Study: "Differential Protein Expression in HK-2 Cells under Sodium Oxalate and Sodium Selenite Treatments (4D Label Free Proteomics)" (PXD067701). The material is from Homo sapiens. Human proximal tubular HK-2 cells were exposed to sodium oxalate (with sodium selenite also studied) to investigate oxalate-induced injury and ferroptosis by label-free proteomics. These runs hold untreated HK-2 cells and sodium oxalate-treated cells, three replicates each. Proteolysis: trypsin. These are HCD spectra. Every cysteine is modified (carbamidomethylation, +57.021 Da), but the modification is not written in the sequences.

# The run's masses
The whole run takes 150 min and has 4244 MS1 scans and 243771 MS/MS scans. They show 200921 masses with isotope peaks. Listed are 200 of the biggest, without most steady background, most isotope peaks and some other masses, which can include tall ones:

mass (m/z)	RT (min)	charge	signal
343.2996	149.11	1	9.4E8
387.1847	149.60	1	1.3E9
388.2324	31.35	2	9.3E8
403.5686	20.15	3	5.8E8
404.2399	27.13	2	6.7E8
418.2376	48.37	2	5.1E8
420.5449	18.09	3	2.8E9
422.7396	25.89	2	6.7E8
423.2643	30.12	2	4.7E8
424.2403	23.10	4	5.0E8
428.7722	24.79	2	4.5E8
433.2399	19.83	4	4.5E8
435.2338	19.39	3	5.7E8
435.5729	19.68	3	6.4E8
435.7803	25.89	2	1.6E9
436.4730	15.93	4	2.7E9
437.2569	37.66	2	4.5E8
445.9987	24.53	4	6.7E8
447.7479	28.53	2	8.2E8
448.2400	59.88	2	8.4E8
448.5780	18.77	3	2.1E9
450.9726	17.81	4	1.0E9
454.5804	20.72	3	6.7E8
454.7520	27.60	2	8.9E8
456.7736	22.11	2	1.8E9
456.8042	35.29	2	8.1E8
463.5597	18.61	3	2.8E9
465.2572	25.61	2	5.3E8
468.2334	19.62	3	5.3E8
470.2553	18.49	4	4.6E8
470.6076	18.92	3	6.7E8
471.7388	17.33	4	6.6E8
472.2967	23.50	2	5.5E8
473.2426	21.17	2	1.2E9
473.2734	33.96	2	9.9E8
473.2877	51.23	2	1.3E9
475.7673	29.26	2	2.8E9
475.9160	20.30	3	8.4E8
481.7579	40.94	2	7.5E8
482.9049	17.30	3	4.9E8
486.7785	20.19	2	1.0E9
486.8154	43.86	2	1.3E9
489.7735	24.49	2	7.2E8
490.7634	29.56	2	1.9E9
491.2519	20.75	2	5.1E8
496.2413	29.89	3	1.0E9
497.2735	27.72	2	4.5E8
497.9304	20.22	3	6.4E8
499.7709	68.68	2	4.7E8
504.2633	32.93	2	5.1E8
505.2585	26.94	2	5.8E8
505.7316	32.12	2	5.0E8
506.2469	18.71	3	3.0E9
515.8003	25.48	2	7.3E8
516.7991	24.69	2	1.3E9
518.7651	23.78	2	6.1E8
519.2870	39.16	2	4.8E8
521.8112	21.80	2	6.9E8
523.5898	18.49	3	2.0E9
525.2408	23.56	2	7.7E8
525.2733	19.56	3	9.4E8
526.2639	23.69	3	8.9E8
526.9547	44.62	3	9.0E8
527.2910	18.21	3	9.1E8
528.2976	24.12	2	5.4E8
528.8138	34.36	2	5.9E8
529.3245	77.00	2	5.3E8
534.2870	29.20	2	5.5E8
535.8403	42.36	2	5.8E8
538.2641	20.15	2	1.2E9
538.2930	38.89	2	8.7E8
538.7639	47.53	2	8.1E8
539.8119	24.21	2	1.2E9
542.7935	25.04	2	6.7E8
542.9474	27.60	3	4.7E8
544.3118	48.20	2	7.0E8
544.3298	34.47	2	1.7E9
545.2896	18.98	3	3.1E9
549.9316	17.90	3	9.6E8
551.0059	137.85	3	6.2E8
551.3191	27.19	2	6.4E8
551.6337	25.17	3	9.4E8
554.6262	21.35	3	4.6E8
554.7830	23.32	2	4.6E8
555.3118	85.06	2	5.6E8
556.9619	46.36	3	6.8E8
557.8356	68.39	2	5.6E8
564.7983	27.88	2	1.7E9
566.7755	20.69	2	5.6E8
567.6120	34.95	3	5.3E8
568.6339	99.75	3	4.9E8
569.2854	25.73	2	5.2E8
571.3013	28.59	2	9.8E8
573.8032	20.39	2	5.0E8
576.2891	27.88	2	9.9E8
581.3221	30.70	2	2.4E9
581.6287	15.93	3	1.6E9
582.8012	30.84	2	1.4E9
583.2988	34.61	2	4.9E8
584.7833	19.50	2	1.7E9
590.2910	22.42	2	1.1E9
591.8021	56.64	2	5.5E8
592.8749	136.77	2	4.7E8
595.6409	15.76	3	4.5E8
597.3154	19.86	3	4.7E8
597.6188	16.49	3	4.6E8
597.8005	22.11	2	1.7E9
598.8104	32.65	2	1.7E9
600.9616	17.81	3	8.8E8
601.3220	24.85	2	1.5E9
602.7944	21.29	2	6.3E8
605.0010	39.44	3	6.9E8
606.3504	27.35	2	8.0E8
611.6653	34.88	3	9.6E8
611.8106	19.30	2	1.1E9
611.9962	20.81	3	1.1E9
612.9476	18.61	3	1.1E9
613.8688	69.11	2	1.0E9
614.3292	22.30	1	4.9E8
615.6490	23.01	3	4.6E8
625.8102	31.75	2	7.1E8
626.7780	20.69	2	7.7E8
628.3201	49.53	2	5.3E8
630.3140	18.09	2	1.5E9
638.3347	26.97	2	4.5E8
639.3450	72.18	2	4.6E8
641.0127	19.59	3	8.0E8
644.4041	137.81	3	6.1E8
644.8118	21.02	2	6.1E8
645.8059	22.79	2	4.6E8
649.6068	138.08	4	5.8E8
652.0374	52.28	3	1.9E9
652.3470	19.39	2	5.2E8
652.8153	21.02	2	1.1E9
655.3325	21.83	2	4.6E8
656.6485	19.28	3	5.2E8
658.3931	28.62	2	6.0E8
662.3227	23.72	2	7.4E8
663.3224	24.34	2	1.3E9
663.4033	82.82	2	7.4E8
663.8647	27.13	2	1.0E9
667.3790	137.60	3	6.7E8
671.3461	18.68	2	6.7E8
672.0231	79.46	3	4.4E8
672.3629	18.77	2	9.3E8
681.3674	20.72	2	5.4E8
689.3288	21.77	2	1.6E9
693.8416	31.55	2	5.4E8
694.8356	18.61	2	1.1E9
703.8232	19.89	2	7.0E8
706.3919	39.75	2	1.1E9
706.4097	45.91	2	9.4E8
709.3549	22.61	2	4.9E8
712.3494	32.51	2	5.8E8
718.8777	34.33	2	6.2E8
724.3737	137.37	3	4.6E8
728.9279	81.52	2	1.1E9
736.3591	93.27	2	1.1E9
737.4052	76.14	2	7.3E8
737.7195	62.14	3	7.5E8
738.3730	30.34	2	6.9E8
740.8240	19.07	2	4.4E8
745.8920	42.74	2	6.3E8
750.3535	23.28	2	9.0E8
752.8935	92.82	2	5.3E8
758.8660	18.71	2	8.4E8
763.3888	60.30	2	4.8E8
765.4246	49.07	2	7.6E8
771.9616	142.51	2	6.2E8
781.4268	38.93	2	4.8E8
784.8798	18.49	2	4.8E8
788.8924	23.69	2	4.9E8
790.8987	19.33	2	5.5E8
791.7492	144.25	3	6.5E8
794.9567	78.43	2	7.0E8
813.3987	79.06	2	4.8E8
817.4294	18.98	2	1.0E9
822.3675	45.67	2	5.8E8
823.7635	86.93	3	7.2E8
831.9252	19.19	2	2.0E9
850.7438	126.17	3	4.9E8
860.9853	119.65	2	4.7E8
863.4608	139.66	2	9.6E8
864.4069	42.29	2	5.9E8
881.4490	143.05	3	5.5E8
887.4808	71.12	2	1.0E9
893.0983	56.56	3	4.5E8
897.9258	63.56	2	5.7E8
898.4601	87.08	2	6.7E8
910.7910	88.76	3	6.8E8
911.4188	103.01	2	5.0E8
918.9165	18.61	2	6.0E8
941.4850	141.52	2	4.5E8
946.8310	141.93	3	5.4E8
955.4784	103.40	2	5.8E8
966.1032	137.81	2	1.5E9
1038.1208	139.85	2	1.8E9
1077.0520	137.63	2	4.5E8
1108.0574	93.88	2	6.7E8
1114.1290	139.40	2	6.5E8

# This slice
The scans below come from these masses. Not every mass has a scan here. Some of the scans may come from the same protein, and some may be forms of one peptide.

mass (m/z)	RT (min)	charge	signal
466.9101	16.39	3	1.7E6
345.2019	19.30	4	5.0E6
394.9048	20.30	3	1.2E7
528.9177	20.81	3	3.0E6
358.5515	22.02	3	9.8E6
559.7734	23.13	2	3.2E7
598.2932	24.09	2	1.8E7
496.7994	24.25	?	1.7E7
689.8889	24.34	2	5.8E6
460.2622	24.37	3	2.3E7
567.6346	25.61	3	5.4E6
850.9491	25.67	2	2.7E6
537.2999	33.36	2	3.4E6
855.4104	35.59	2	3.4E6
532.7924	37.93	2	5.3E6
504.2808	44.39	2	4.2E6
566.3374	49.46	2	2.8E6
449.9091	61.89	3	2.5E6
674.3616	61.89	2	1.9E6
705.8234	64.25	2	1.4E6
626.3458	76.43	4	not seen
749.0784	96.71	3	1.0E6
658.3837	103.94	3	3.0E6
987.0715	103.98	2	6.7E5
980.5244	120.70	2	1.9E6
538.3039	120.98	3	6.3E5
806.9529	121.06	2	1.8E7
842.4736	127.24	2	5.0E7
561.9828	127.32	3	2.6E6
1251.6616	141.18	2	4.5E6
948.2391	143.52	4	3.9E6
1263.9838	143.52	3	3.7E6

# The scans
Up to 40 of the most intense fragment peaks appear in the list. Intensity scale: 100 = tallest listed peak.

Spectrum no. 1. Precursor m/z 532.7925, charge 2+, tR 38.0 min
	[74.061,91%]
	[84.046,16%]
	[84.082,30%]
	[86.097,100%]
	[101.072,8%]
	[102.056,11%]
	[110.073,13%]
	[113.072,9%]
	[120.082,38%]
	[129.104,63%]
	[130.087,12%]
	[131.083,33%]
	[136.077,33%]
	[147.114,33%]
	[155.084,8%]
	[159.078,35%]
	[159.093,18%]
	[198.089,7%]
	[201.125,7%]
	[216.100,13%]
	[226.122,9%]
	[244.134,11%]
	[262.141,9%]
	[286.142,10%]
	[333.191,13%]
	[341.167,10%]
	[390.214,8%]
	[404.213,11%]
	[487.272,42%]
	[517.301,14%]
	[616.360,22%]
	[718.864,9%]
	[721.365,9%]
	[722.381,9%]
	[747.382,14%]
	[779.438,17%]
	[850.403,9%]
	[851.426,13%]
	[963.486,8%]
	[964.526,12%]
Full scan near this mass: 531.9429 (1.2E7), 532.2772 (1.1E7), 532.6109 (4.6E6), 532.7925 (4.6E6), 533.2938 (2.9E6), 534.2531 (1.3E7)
Ion assignments: 84.082 (imm(K-NH3)), 86.097 (imm(L/I)), 129.104 (y1-H2O), 130.087 (y1-NH3), 136.077 (imm(Y)), 147.114 (y1), 244.134 (y2-H2O), 262.141 (y2), 286.142 (b3), 390.214 (y7(2+)), 404.213 (y4), 517.301 (y5), 616.360 (y6), 779.438 (y7)
Call: GDLYVLAADK [firm]

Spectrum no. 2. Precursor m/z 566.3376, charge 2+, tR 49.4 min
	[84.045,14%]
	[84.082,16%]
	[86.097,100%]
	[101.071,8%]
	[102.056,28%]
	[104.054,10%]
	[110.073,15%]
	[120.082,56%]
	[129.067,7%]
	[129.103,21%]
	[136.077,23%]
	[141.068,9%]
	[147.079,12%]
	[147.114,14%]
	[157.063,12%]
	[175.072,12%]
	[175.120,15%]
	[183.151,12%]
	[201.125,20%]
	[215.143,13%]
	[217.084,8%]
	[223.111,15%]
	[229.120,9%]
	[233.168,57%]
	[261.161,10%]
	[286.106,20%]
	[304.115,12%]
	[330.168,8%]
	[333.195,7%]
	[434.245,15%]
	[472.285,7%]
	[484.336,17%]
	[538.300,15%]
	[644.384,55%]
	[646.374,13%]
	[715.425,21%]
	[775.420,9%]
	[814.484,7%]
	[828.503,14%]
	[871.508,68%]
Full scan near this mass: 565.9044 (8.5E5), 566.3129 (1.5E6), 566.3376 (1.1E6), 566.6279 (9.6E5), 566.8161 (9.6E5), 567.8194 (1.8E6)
Ion assignments: 86.097 (imm(L/I)), 120.082 (imm(F)), 175.120 (y1), 201.125 (TV internal), 215.143 (IT internal), 233.168 (a2), 261.161 (b2), 472.285 (y4), 644.384 (y6), 814.484 (y8), 871.508 (y9)
Call: FIGGITAPTVR [firm]

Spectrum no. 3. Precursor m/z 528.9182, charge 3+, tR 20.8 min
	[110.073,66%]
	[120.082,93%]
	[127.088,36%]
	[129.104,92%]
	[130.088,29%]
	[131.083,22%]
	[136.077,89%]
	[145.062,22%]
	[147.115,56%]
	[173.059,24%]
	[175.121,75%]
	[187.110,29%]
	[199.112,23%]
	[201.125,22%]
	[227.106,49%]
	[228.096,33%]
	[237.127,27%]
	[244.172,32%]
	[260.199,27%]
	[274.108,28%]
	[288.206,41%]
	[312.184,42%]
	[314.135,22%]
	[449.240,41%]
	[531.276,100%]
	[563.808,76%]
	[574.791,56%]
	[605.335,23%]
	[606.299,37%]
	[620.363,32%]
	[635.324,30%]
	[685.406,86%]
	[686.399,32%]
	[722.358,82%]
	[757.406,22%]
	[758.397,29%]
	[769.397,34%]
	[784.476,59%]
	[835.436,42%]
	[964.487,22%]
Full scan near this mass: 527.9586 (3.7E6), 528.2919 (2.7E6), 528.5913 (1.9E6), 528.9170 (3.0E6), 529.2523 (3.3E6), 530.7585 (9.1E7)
Ion assignments: 110.073 (imm(H)), 136.077 (imm(Y)), 145.062 (a2), 173.059 (b2), 175.121 (y1), 199.112 (PE-CO internal), 201.125 (IS internal), 227.106 (PE internal), 274.108 (b3), 312.184 (y2), 449.240 (y3), 531.276 (y8(2+)), 574.791 (y9(2+)), 635.324 (y4), 722.358 (y5), 835.436 (y6), 964.487 (y7)
Call: DGTYSPEISWHHR [firm]

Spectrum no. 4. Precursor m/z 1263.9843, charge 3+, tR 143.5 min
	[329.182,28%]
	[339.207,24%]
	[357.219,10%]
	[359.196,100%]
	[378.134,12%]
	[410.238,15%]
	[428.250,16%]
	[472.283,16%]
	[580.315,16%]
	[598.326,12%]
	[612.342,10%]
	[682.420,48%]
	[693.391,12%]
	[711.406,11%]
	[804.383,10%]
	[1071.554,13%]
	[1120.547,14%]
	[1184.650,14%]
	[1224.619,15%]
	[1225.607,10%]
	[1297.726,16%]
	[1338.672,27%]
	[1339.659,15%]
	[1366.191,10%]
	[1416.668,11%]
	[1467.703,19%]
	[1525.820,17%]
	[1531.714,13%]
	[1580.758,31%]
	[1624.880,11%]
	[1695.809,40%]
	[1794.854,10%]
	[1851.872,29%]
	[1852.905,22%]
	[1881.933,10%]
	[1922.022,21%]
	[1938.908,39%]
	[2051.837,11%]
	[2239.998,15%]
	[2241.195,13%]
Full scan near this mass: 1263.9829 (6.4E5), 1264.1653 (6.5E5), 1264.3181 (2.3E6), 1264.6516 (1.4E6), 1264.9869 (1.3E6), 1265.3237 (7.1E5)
Ion assignments: 329.182 (ASVA internal), 339.207 (b4-H2O), 357.219 (b4), 359.196 (y3), 410.238 (y7(2+)), 428.250 (b5), 472.283 (y4), 598.326 (b7-H2O), 682.420 (y6), 711.406 (b8-H2O), 1120.547 (y21(2+)), 1224.619 (y11), 1338.672 (y12), 1467.703 (y13), 1580.758 (y14), 1695.809 (y15), 1794.854 (y16), 1851.872 (y17), 1938.908 (y18)
Call: VASVASTLETTFETISTLSGVDLENGTCSHPLIPDK [good]

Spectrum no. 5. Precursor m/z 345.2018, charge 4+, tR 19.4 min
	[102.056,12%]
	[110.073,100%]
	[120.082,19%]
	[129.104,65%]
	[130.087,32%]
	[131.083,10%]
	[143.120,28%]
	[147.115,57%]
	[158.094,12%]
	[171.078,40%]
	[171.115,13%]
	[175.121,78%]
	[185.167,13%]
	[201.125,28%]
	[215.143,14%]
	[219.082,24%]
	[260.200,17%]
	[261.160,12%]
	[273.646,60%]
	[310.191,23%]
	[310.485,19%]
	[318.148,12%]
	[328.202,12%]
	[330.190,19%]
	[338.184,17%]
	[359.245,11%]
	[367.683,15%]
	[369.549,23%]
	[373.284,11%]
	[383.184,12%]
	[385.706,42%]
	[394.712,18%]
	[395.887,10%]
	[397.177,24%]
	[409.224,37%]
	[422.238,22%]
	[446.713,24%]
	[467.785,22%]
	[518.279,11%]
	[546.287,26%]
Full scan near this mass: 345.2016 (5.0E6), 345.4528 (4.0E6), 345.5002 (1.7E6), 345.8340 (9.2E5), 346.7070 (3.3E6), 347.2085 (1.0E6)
Ion assignments: 110.073 (imm(H)), 129.104 (y1-H2O), 130.087 (y1-NH3), 143.120 (a2), 147.115 (y1), 171.115 (b2), 260.200 (y2), 338.184 (THV internal), 369.549 (y9(3+)), 373.284 (y3), 409.224 (b4), 422.238 (y11(3+))
Call: LGTHVCTHVILK [firm]

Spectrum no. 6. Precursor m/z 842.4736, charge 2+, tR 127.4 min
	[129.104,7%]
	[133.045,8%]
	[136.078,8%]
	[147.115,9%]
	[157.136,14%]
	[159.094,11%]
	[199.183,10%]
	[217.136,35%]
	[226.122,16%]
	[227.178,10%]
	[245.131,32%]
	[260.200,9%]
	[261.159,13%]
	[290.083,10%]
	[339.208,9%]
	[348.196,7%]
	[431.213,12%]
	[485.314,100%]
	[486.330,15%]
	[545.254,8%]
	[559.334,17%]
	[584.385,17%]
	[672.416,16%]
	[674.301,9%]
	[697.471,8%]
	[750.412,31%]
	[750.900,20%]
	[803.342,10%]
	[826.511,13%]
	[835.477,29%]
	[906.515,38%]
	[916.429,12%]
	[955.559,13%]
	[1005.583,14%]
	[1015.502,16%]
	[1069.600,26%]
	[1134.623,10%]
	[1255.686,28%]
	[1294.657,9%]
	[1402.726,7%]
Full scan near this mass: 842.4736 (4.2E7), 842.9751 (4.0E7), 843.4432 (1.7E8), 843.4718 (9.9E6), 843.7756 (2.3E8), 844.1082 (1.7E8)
Ion assignments: 129.104 (y1-H2O), 147.115 (y1), 157.136 (a2), 159.094 (imm(W)), 217.136 (PF-CO internal), 226.122 (PQ internal), 245.131 (PF internal), 260.200 (y2), 339.208 (PQI internal), 431.213 (PFW internal), 485.314 (y4), 584.385 (y5), 674.301 (PFWNE internal), 697.471 (y6), 750.412 (y12(2+)), 803.342 (PFWNEE internal), 826.511 (y7), 955.559 (y8), 1069.600 (y9), 1255.686 (y10)
Call: ALPFWNEEIVPQIK [firm]

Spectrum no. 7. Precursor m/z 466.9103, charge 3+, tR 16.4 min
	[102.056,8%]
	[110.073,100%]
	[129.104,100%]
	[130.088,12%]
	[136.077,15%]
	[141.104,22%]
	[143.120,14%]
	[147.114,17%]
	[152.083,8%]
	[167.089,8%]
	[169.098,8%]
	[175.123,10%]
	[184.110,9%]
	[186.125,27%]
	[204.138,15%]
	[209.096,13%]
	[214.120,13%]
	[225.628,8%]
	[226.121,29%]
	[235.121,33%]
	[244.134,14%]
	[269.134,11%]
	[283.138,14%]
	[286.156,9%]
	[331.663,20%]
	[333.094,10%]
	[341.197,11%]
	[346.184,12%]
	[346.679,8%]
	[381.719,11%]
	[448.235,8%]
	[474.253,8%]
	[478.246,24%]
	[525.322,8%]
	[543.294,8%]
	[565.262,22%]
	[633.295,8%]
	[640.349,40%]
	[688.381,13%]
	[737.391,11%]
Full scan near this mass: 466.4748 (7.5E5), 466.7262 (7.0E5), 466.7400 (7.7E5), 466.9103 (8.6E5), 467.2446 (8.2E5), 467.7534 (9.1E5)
Ion assignments: 110.073 (imm(H)), 129.104 (y1-H2O), 130.088 (y1-NH3), 143.120 (a2), 147.114 (y1), 186.125 (y2-H2O), 204.138 (y2), 226.121 (PGA internal), 283.138 (b5(2+)), 331.663 (b6(2+)), 543.294 (y7), 565.262 (b5), 640.349 (y8)
Call: GLHCPPPPGGPGAGK [good]

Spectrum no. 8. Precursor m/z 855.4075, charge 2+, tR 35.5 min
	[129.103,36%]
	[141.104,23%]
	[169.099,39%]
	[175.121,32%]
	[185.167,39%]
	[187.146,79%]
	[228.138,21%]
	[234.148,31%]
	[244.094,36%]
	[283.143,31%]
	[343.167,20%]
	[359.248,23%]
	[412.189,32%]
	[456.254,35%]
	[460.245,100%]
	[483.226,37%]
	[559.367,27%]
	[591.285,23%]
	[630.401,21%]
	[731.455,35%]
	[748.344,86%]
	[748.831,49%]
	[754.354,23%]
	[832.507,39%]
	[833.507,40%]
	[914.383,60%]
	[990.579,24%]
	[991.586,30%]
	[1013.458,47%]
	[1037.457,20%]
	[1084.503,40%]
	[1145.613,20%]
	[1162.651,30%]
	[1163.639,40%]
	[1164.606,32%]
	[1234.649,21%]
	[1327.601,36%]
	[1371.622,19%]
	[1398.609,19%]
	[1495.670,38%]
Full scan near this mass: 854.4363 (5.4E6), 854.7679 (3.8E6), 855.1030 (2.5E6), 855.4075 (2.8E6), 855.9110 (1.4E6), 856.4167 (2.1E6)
Ion assignments: 129.103 (y1-H2O), 187.146 (a2), 234.148 (y2), 283.143 (PAN internal), 412.189 (PANE internal), 460.245 (y4), 483.226 (PANEA internal), 591.285 (y5), 748.344 (y13(2+)), 754.354 (y6), 914.383 (y7), 1013.458 (y8), 1084.503 (y9), 1327.601 (y11), 1398.609 (y12), 1495.670 (y13)
Call: TIPANEAVCYMPESK [firm]

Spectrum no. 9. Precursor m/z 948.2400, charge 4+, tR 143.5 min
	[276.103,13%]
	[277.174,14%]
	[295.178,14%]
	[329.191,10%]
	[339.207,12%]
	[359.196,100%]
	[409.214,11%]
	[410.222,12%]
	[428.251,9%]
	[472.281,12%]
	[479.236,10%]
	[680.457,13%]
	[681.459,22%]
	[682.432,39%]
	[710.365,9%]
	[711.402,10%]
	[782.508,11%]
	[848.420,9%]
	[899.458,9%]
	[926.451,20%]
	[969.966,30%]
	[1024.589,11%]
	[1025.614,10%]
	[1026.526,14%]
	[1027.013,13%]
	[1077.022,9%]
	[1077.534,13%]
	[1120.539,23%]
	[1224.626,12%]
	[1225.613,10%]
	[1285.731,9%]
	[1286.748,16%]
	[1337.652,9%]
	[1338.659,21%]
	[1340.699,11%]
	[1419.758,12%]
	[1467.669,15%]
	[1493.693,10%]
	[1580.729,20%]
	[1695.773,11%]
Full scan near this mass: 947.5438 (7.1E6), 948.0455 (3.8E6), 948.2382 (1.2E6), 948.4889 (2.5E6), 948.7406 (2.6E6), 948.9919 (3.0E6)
Same neutral mass as scan 4, in a different charge state and at about the same time. The peaks in common include that scan's b5, y3, y4, y11, y12, y15 and y21(2+).
Ion assignments: 339.207 (b4-H2O), 359.196 (y3), 428.251 (b5), 472.281 (y4), 711.402 (b8-H2O), 848.420 (y15(2+)), 926.451 (y17(2+)), 969.966 (y18(2+)), 1026.526 (y19(2+)), 1077.022 (y20(2+)), 1120.539 (y21(2+)), 1224.626 (y11), 1338.659 (y12), 1467.669 (y13), 1695.773 (y15)
Call: VASVASTLETTFETISTLSGVDLENGTCSHPLIPDK [good]

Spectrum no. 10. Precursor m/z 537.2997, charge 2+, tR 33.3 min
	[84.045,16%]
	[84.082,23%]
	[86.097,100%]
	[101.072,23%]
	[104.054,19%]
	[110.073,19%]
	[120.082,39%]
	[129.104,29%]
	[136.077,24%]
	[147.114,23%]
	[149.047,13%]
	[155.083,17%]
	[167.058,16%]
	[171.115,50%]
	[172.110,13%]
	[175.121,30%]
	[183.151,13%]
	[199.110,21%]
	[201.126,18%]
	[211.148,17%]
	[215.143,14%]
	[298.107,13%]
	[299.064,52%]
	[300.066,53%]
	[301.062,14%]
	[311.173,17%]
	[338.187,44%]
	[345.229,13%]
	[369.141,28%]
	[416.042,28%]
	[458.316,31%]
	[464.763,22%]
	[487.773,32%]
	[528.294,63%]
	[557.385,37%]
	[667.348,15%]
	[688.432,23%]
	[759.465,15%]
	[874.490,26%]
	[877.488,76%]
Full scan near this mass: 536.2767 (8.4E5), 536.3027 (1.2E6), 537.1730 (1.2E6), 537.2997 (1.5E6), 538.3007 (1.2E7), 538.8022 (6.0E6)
Ion assignments: 84.045 (imm(Q-NH3)), 86.097 (imm(L/I)), 101.072 (a1), 104.054 (imm(M)), 172.110 (a2), 175.121 (y1), 298.107 (b3-NH3), 345.229 (y3), 458.316 (y4), 528.294 (precursor-H2O(2+)), 557.385 (y5), 688.432 (y6), 759.465 (y7), 874.490 (y8)
Call: QADAMVLVAR [firm]

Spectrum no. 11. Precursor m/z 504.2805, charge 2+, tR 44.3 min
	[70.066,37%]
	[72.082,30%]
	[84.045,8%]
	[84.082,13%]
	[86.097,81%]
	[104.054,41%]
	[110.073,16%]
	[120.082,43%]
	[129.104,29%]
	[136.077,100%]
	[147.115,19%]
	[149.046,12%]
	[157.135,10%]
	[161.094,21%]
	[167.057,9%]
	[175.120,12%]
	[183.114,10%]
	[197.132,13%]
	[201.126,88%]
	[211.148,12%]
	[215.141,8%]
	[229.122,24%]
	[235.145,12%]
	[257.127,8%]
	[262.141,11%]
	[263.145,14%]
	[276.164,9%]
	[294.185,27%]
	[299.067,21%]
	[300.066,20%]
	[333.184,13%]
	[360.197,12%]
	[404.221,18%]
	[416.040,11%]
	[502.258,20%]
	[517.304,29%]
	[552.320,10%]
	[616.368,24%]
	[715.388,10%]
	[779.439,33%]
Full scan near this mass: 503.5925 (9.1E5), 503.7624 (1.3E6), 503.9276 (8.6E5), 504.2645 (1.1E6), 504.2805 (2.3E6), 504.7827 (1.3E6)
Compared with scan 1, the neutral mass is about 57.02 Da lighter. Recurring here: that scan's y1, y2, y4, y5, y6 and y7. Shifted by that mass: scan 1's b3 to 229.122 (b2 here).
Ion assignments: 72.082 (imm(V)), 84.082 (imm(K-NH3)), 86.097 (imm(L/I)), 129.104 (y1-H2O), 136.077 (imm(Y)), 147.115 (y1), 201.126 (a2), 229.122 (b2), 262.141 (y2), 333.184 (y3), 404.221 (y4), 517.304 (y5), 616.368 (y6), 779.439 (y7)
Call: DLYVLAADK [good]; IDYVLQEK [speculative]
Another sequence also explains some of the peaks.

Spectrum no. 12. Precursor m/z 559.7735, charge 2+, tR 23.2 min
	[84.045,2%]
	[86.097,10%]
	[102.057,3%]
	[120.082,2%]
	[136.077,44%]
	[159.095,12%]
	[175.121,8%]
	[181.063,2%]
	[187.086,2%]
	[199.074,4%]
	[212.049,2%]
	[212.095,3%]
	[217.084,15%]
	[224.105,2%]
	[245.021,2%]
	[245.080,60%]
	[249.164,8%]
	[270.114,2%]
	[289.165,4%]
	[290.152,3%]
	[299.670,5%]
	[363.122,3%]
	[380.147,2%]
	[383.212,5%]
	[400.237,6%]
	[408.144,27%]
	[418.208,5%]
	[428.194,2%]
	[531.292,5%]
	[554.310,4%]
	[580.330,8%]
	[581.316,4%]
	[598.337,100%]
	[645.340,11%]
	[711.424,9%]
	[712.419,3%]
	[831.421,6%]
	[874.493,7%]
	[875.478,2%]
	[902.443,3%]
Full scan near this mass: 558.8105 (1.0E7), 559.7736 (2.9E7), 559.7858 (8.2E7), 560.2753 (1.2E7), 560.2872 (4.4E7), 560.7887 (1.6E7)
Ion assignments: 84.045 (imm(E-H2O)), 86.097 (imm(L/I)), 102.057 (a1), 159.095 (imm(W)), 175.121 (y1), 199.074 (b2-H2O), 217.084 (b2), 270.114 (b3-H2O), 289.165 (y2), 418.208 (y3), 531.292 (y4), 645.340 (y5), 831.421 (y6), 902.443 (y7)
Call: ESAWNLENR [firm]

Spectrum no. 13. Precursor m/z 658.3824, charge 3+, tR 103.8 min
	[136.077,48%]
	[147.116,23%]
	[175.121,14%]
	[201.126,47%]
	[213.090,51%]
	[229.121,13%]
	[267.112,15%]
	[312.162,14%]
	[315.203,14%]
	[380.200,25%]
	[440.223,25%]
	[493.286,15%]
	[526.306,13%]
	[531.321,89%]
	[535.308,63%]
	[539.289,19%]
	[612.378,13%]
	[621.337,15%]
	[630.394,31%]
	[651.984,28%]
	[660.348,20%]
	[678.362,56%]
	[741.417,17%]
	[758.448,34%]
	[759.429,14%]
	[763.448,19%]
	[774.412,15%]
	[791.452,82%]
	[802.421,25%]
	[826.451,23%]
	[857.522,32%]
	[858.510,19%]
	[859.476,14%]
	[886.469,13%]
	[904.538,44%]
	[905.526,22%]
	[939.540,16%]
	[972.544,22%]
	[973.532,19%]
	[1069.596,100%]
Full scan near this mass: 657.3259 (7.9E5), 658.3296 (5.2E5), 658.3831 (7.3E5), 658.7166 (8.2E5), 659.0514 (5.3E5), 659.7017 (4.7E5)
Ion assignments: 147.116 (y1), 213.090 (PD internal), 267.112 (b2), 312.162 (PDV internal), 315.203 (y3-H2O), 380.200 (b3), 440.223 (PDVQ internal), 493.286 (b4), 526.306 (y10-H2O(2+)), 531.321 (y5), 535.308 (y10(2+)), 539.289 (PDVQV internal), 612.378 (y6-H2O), 621.337 (b5), 630.394 (y6), 660.348 (b6-H2O), 678.362 (b6), 741.417 (y7-NH3), 758.448 (y7), 774.412 (b7-NH3), 791.452 (b7), 857.522 (y8), 904.538 (b8), 972.544 (y9), 1069.596 (y10)
Call: EHLLQGLLPDVQVPTSVK [firm]

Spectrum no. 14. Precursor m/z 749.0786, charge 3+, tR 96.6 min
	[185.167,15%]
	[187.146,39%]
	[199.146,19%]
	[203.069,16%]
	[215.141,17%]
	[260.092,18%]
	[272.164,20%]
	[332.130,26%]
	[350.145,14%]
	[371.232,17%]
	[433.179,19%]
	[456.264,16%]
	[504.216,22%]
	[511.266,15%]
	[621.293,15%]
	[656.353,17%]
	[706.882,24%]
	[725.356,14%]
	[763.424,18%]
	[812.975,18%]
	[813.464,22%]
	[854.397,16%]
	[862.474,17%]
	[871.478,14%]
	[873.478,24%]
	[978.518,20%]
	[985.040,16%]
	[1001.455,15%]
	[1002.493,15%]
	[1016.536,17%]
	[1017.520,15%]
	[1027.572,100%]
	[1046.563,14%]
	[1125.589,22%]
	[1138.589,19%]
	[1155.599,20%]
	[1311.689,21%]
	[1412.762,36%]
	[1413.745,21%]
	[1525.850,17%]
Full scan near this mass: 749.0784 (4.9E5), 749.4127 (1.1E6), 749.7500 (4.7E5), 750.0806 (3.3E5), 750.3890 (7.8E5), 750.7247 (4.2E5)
Ion assignments: 187.146 (IT-CO internal), 199.146 (VV internal), 203.069 (b2), 215.141 (IT internal), 272.164 (TAV internal), 332.130 (b3-H2O), 371.232 (TAVV internal), 433.179 (b4-H2O), 504.216 (b5-H2O), 621.293 (b6), 656.353 (y11(2+)), 706.882 (y12(2+)), 763.424 (y13(2+)), 862.474 (y15(2+)), 1027.572 (y8), 1138.589 (y9-NH3), 1155.599 (y9), 1311.689 (y11), 1412.762 (y12), 1525.850 (y13)
Call: DSFTAVVITGVQPEHIQYLK [good]

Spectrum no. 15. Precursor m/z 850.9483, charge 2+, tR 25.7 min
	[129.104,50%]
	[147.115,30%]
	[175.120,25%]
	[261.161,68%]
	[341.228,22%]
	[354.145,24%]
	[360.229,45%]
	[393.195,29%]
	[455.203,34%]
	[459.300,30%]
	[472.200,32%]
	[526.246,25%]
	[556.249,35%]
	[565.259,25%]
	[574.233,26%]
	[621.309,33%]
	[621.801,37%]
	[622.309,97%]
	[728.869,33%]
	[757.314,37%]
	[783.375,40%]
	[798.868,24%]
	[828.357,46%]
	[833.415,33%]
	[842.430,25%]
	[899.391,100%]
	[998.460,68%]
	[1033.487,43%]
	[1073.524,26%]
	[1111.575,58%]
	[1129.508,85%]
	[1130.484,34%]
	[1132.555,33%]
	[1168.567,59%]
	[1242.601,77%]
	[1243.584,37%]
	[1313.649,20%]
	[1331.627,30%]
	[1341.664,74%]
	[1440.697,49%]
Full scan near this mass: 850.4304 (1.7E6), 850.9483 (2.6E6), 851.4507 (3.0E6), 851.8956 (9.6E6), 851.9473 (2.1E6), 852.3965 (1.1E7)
Ion assignments: 129.104 (y1-H2O), 147.115 (y1), 261.161 (y2), 360.229 (y3), 459.300 (y4), 472.200 (b8(2+)), 556.249 (b10-H2O(2+)), 565.259 (b10(2+)), 621.801 (b11(2+)), 783.375 (b7), 842.430 (precursor-NH3(2+)), 1129.508 (b10), 1242.601 (b11), 1341.664 (b12)
Call: DAERPVDCSVIVVNK [firm]

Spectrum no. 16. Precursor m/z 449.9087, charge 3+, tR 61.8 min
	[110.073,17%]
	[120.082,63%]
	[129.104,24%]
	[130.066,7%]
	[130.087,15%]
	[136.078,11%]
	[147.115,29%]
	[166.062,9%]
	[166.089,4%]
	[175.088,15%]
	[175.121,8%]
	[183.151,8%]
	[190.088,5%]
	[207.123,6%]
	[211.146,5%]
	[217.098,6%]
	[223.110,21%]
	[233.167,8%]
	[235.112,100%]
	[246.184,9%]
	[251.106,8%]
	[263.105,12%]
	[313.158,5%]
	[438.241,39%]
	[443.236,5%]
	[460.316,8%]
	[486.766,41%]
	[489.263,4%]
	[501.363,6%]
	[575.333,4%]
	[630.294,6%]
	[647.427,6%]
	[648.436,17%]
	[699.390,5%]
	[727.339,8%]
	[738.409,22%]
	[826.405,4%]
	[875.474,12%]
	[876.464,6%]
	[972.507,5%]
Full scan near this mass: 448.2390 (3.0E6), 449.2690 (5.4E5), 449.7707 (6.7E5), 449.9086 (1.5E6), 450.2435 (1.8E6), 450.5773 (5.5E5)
Ion assignments: 110.073 (imm(H)), 120.082 (imm(F)), 129.104 (y1-H2O), 130.087 (y1-NH3), 136.078 (imm(Y)), 147.115 (y1), 183.151 (LP-CO internal), 211.146 (LP internal), 235.112 (a2), 246.184 (y2), 263.105 (b2), 438.241 (y7(2+)), 460.316 (y4), 486.766 (y8(2+)), 738.409 (y6), 875.474 (y7), 972.507 (y8)
Call: DFLPHYDTLVK [firm]

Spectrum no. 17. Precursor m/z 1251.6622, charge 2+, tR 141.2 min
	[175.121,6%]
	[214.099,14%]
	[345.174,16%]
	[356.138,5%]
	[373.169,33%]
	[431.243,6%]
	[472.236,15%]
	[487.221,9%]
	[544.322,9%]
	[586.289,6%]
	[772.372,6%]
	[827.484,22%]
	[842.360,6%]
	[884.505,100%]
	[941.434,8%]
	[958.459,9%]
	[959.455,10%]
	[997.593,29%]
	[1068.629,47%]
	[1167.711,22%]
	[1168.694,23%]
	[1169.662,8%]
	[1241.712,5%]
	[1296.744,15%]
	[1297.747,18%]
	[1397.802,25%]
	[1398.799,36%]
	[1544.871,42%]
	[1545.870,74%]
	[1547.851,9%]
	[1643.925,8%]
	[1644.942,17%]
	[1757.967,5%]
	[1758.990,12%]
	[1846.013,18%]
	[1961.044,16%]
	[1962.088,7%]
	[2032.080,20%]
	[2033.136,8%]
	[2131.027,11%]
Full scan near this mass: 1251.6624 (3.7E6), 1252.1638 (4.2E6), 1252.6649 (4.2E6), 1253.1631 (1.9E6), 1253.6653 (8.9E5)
Ion assignments: 175.121 (y1), 345.174 (a2), 373.169 (b2), 431.243 (y4), 472.236 (b3), 544.322 (y5), 827.484 (y8), 842.360 (b7-NH3), 884.505 (y9), 941.434 (b8-NH3), 958.459 (b8), 959.455 (b8 iso1), 997.593 (y10), 1068.629 (y11), 1167.711 (y12), 1296.744 (y13), 1297.747 (y13 iso1), 1397.802 (y14), 1398.799 (y14 iso1), 1544.871 (y15), 1545.870 (y15 iso1), 1643.925 (y16), 1757.967 (y17)
Call: WWVADSNVFTEVAIGPSVLNAAR [firm]

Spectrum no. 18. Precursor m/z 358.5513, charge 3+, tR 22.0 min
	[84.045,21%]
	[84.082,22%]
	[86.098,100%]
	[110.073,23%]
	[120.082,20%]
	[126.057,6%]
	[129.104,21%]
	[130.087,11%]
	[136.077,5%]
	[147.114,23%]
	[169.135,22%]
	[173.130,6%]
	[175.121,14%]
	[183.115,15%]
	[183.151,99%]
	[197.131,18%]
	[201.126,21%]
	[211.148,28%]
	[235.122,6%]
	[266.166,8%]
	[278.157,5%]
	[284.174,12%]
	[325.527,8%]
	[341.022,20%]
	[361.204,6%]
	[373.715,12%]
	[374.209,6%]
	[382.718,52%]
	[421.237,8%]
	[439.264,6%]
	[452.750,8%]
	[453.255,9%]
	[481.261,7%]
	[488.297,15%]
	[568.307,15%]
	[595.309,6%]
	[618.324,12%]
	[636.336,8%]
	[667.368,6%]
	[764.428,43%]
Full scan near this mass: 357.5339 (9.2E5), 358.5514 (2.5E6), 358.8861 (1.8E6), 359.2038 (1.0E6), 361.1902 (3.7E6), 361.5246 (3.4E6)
Ion assignments: 84.082 (imm(K-NH3)), 86.098 (imm(L/I)), 110.073 (imm(H)), 120.082 (imm(F)), 129.104 (y1-H2O), 130.087 (y1-NH3), 147.114 (y1), 169.135 (a2), 183.151 (PI-CO internal), 197.131 (b2), 211.148 (PI internal), 266.166 (y2-H2O), 284.174 (y2), 325.527 (y8(3+)), 374.209 (y6-NH3(2+)), 382.718 (y6(2+)), 421.237 (y3), 439.264 (y7(2+)), 481.261 (PVFH internal), 568.307 (y4), 618.324 (PVFHH internal), 667.368 (y5), 764.428 (y6)
Call: VPIPVFHHK [firm]

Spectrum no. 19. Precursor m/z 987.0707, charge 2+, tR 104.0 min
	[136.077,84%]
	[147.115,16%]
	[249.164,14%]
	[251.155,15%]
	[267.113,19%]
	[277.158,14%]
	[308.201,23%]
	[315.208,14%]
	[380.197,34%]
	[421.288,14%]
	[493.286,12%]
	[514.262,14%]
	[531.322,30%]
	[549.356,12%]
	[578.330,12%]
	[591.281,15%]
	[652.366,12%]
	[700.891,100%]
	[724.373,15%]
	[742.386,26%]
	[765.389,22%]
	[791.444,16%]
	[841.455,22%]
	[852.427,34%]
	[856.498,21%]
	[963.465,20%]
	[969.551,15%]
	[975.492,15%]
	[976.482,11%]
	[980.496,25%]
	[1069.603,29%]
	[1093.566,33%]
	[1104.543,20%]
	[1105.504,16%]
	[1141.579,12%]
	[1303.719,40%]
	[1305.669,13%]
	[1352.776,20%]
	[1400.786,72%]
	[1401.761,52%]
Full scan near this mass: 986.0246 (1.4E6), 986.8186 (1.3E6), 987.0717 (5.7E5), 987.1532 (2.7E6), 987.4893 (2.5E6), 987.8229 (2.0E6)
Same neutral mass as scan 13, in a different charge state and at about the same time. The peaks in common include scan 13's b2, b3, b4, b7, y1, y5 and y10.
Ion assignments: 147.115 (y1), 267.113 (b2), 315.208 (y3-H2O), 380.197 (b3), 493.286 (b4), 531.322 (y5), 791.444 (b7), 1069.603 (y10), 1352.776 (y13)
Call: EHLLQGLLPDVQVPTSVK [good]

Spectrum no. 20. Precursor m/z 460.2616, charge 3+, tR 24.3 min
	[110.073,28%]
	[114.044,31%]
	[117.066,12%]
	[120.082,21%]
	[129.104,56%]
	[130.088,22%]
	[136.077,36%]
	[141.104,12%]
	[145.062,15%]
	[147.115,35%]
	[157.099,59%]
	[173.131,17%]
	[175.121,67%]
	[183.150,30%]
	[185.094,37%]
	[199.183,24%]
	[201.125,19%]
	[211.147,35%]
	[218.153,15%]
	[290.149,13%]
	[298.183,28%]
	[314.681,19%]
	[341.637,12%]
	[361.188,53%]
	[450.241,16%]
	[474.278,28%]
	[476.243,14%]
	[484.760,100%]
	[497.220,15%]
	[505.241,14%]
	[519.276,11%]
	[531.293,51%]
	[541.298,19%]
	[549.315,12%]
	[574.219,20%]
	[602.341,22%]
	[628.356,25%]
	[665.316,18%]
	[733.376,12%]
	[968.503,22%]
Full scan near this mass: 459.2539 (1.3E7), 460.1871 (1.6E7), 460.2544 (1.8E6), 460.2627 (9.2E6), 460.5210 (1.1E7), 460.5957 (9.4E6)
Ion assignments: 110.073 (imm(H)), 129.104 (y1-H2O), 130.088 (y1-NH3), 147.115 (y1), 157.099 (a2), 183.150 (PL-CO internal), 185.094 (b2), 201.125 (y2-NH3), 211.147 (PL internal), 218.153 (y2), 298.183 (b3), 450.241 (y4), 476.243 (y9-NH3(2+)), 484.760 (y9(2+)), 519.276 (PANHV internal), 531.293 (y5-H2O), 541.298 (y10(2+)), 549.315 (y5), 968.503 (y9)
Call: SPLLPANHVTMAK [firm]

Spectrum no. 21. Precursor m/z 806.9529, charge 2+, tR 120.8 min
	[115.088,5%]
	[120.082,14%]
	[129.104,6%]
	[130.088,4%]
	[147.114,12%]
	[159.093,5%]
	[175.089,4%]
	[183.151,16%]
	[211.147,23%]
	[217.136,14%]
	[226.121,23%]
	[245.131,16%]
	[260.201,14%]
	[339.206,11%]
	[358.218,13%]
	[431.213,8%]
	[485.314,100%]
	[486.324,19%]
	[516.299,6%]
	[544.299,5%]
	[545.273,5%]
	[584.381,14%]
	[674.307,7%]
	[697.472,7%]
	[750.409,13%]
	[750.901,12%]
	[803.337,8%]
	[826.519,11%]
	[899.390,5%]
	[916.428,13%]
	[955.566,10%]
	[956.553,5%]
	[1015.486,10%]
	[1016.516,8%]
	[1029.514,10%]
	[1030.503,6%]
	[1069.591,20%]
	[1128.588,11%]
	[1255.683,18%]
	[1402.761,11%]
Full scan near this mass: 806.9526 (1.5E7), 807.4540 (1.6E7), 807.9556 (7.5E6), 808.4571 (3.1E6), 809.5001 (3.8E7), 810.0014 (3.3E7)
Against scan 6, this peptide measures about 71.04 Da lighter. The peaks in common include scan 6's y4, y5, y6, y7, y8, y9, y10 and y12(2+).
Ion assignments: 120.082 (imm(F)), 129.104 (y1-H2O), 130.088 (y1-NH3), 147.114 (y1), 159.093 (imm(W)), 183.151 (a2), 211.147 (b2), 217.136 (PF-CO internal), 226.121 (PQ internal), 245.131 (PF internal), 260.201 (y2), 339.206 (PQI internal), 358.218 (b3), 431.213 (PFW internal), 485.314 (y4), 544.299 (b4), 584.381 (y5), 697.472 (y6), 750.409 (y12(2+)), 826.519 (y7), 899.390 (b7-NH3), 916.428 (b7), 955.566 (y8), 1029.514 (b8), 1069.591 (y9), 1128.588 (b9), 1255.683 (y10), 1402.761 (y11)
Call: LPFWNEEIVPQIK [firm]

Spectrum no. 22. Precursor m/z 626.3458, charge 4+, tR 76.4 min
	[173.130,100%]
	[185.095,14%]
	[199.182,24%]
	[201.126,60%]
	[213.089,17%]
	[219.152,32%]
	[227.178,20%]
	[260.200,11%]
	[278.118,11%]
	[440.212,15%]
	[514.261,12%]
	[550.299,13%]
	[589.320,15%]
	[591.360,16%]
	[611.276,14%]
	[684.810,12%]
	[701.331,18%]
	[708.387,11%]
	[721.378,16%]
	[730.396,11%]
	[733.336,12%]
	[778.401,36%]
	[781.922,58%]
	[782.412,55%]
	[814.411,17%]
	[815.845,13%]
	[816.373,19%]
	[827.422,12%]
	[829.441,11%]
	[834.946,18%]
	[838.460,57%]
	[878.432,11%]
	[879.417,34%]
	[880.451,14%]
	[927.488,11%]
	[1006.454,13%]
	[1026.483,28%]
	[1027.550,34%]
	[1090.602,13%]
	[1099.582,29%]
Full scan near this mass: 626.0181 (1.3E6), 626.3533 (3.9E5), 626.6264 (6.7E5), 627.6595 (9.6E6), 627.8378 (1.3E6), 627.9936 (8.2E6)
Ion assignments: 260.200 (y2), 778.401 (b15-NH3(2+)), 878.432 (b8), 1027.550 (y8)
Call: EKDSFTAVVITGVQPEHIQYLK [tentative]

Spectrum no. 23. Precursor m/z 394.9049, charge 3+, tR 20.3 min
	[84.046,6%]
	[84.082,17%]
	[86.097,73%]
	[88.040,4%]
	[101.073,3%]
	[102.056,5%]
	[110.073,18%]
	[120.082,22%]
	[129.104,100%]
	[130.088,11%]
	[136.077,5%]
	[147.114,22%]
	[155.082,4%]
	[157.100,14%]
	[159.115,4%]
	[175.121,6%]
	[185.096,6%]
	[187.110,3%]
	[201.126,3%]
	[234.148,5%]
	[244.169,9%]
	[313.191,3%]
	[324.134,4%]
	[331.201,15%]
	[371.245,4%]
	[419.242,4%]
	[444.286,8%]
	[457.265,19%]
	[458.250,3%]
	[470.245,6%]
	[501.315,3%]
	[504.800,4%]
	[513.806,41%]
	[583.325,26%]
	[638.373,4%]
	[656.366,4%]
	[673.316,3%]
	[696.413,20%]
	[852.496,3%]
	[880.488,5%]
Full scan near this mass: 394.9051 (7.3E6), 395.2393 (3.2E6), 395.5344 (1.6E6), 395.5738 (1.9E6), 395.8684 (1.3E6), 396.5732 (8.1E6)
Ion assignments: 84.082 (imm(K-NH3)), 86.097 (imm(L/I)), 88.040 (imm(D)), 129.104 (a2), 130.088 (y1-NH3), 147.114 (y1), 157.100 (b2), 185.096 (PS internal), 234.148 (y2), 313.191 (y3-H2O), 331.201 (y3), 371.245 (ITR internal), 444.286 (y4), 457.265 (y8(2+)), 504.800 (y9-H2O(2+)), 513.806 (y9(2+)), 656.366 (y6), 852.496 (b8)
Call: GVITRPDLPSK [firm]

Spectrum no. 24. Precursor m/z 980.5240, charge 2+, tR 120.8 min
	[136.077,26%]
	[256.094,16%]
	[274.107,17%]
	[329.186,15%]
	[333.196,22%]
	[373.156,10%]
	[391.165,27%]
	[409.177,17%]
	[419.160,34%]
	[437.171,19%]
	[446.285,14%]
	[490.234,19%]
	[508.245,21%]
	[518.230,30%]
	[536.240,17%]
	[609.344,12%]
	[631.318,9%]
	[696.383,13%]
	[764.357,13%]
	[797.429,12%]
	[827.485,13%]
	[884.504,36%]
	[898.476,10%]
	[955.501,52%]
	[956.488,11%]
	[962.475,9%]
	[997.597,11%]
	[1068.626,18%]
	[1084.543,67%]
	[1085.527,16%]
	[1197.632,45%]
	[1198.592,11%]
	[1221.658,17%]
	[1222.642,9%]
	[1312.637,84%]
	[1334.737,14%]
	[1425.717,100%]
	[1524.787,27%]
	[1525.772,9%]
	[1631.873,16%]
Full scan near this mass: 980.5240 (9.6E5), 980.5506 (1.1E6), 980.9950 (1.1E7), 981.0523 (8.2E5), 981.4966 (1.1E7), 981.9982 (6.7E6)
Against scan 17, the neutral mass is about 542.28 Da lighter. Shared peaks include that scan's y8, y9, y10 and y11.
Ion assignments: 827.485 (y8), 884.504 (y9), 997.597 (y10), 1068.626 (y11)
Call: DSNVFTEVAIGPSVLNAAR [tentative]; EMAPLGATRESLRSQWK [speculative]
Another sequence also explains some of the peaks.

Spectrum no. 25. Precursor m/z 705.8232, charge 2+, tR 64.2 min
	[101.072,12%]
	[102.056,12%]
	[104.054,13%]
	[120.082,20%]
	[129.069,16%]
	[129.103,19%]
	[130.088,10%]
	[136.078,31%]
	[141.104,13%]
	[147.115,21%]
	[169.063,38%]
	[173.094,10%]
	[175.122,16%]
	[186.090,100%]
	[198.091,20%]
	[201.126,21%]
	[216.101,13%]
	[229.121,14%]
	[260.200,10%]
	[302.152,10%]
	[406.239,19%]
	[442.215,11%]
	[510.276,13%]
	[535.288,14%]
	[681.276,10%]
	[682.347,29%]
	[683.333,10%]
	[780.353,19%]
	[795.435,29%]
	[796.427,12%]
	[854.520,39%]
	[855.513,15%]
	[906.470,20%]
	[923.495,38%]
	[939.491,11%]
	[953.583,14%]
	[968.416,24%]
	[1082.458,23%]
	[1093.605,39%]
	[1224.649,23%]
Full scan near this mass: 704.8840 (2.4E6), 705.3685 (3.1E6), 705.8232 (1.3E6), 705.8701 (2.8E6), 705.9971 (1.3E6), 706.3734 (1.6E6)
Ion assignments: 102.056 (imm(E)), 104.054 (imm(M)), 175.122 (y1), 198.091 (b3-H2O), 216.101 (b3), 681.276 (y5), 780.353 (y6), 968.416 (y8), 1082.458 (y9)
Call: GSALNGMVEMMDR [firm]

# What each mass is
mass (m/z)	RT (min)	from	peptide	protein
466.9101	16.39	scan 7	GLHCPPPPGGPGAGK	RXRB
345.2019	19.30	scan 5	LGTHVCTHVILK	LIPA
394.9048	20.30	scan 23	GVITRPDLPSK	SMCHD1
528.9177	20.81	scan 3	DGTYSPEISWHHR	PTDSS1
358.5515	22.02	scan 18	VPIPVFHHK	IARS2
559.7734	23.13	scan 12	ESAWNLENR	PGAM1
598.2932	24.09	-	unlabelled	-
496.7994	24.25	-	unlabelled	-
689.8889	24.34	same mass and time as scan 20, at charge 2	SPLLPANHVTMAK	IARS2
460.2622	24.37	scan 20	SPLLPANHVTMAK	IARS2
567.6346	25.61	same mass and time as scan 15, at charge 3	DAERPVDCSVIVVNK	NCOA5
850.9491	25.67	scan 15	DAERPVDCSVIVVNK	NCOA5
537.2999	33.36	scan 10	QADAMVLVAR	NCOA5
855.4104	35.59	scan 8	TIPANEAVCYMPESK	IARS2
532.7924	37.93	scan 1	GDLYVLAADK	IARS2
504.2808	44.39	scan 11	DLYVLAADK	IARS2
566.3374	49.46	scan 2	FIGGITAPTVR	PTDSS1
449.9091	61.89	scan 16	DFLPHYDTLVK	SMCHD1
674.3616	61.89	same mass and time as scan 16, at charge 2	DFLPHYDTLVK	SMCHD1
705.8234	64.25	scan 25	GSALNGMVEMMDR	IARS2
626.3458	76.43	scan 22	EKDSFTAVVITGVQPEHIQYLK (uncertain)	SMCHD1, if the peptide is right
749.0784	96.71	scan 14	DSFTAVVITGVQPEHIQYLK	SMCHD1
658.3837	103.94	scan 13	EHLLQGLLPDVQVPTSVK	SMCHD1
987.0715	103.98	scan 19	EHLLQGLLPDVQVPTSVK	SMCHD1
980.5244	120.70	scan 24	DSNVFTEVAIGPSVLNAAR (uncertain)	IARS2, if the peptide is right
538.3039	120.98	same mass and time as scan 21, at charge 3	LPFWNEEIVPQIK	PGAM1 (or a close relative)
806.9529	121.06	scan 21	LPFWNEEIVPQIK	PGAM1 (or a close relative)
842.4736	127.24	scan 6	ALPFWNEEIVPQIK	PGAM1 (or a close relative)
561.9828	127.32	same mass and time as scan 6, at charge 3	ALPFWNEEIVPQIK	PGAM1 (or a close relative)
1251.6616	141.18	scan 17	WWVADSNVFTEVAIGPSVLNAAR	IARS2
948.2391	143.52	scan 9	VASVASTLETTFETISTLSGVDLENGTCSHPLIPDK	IARS2
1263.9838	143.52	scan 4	VASVASTLETTFETISTLSGVDLENGTCSHPLIPDK	IARS2

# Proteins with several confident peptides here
- Scans 1, 4, 8, 9, 11, 17, 18, 20 and 25: 8 peptides of Isoleucine--tRNA ligase, mitochondrial (IARS2, Q9NSE4). These scans cover residues 303-317, 327-372, 374-386, 504-516, 530-538 and 698-720 of its 1012 residues. Scan 24 may belong here too.
- Scans 2 and 3: 2 peptides of Phosphatidylserine synthase 1 (PTDSS1, P48651). These scans cover residues 326-336 and 421-433 of its 473 residues.
- Scans 6, 12 and 21: 3 peptides of Phosphoglycerate mutase 1 (PGAM1, P18669). These scans cover residues 13-21 and 163-176 of its 254 residues. 2 of the peptides could also come from a close relative.
- Scans 10 and 15: 2 peptides of Nuclear receptor coactivator 5 (NCOA5, Q9HCD5). These scans cover residues 193-207 and 283-292 of its 579 residues.
- Scans 13, 14, 16, 19 and 23: 4 peptides of Structural maintenance of chromosomes flexible hinge domain-containing protein 1 (SMCHD1, A6NHR9). These scans cover residues 116-126, 317-336, 581-591 and 1102-1119 of its 2005 residues. Scan 22 may belong here too.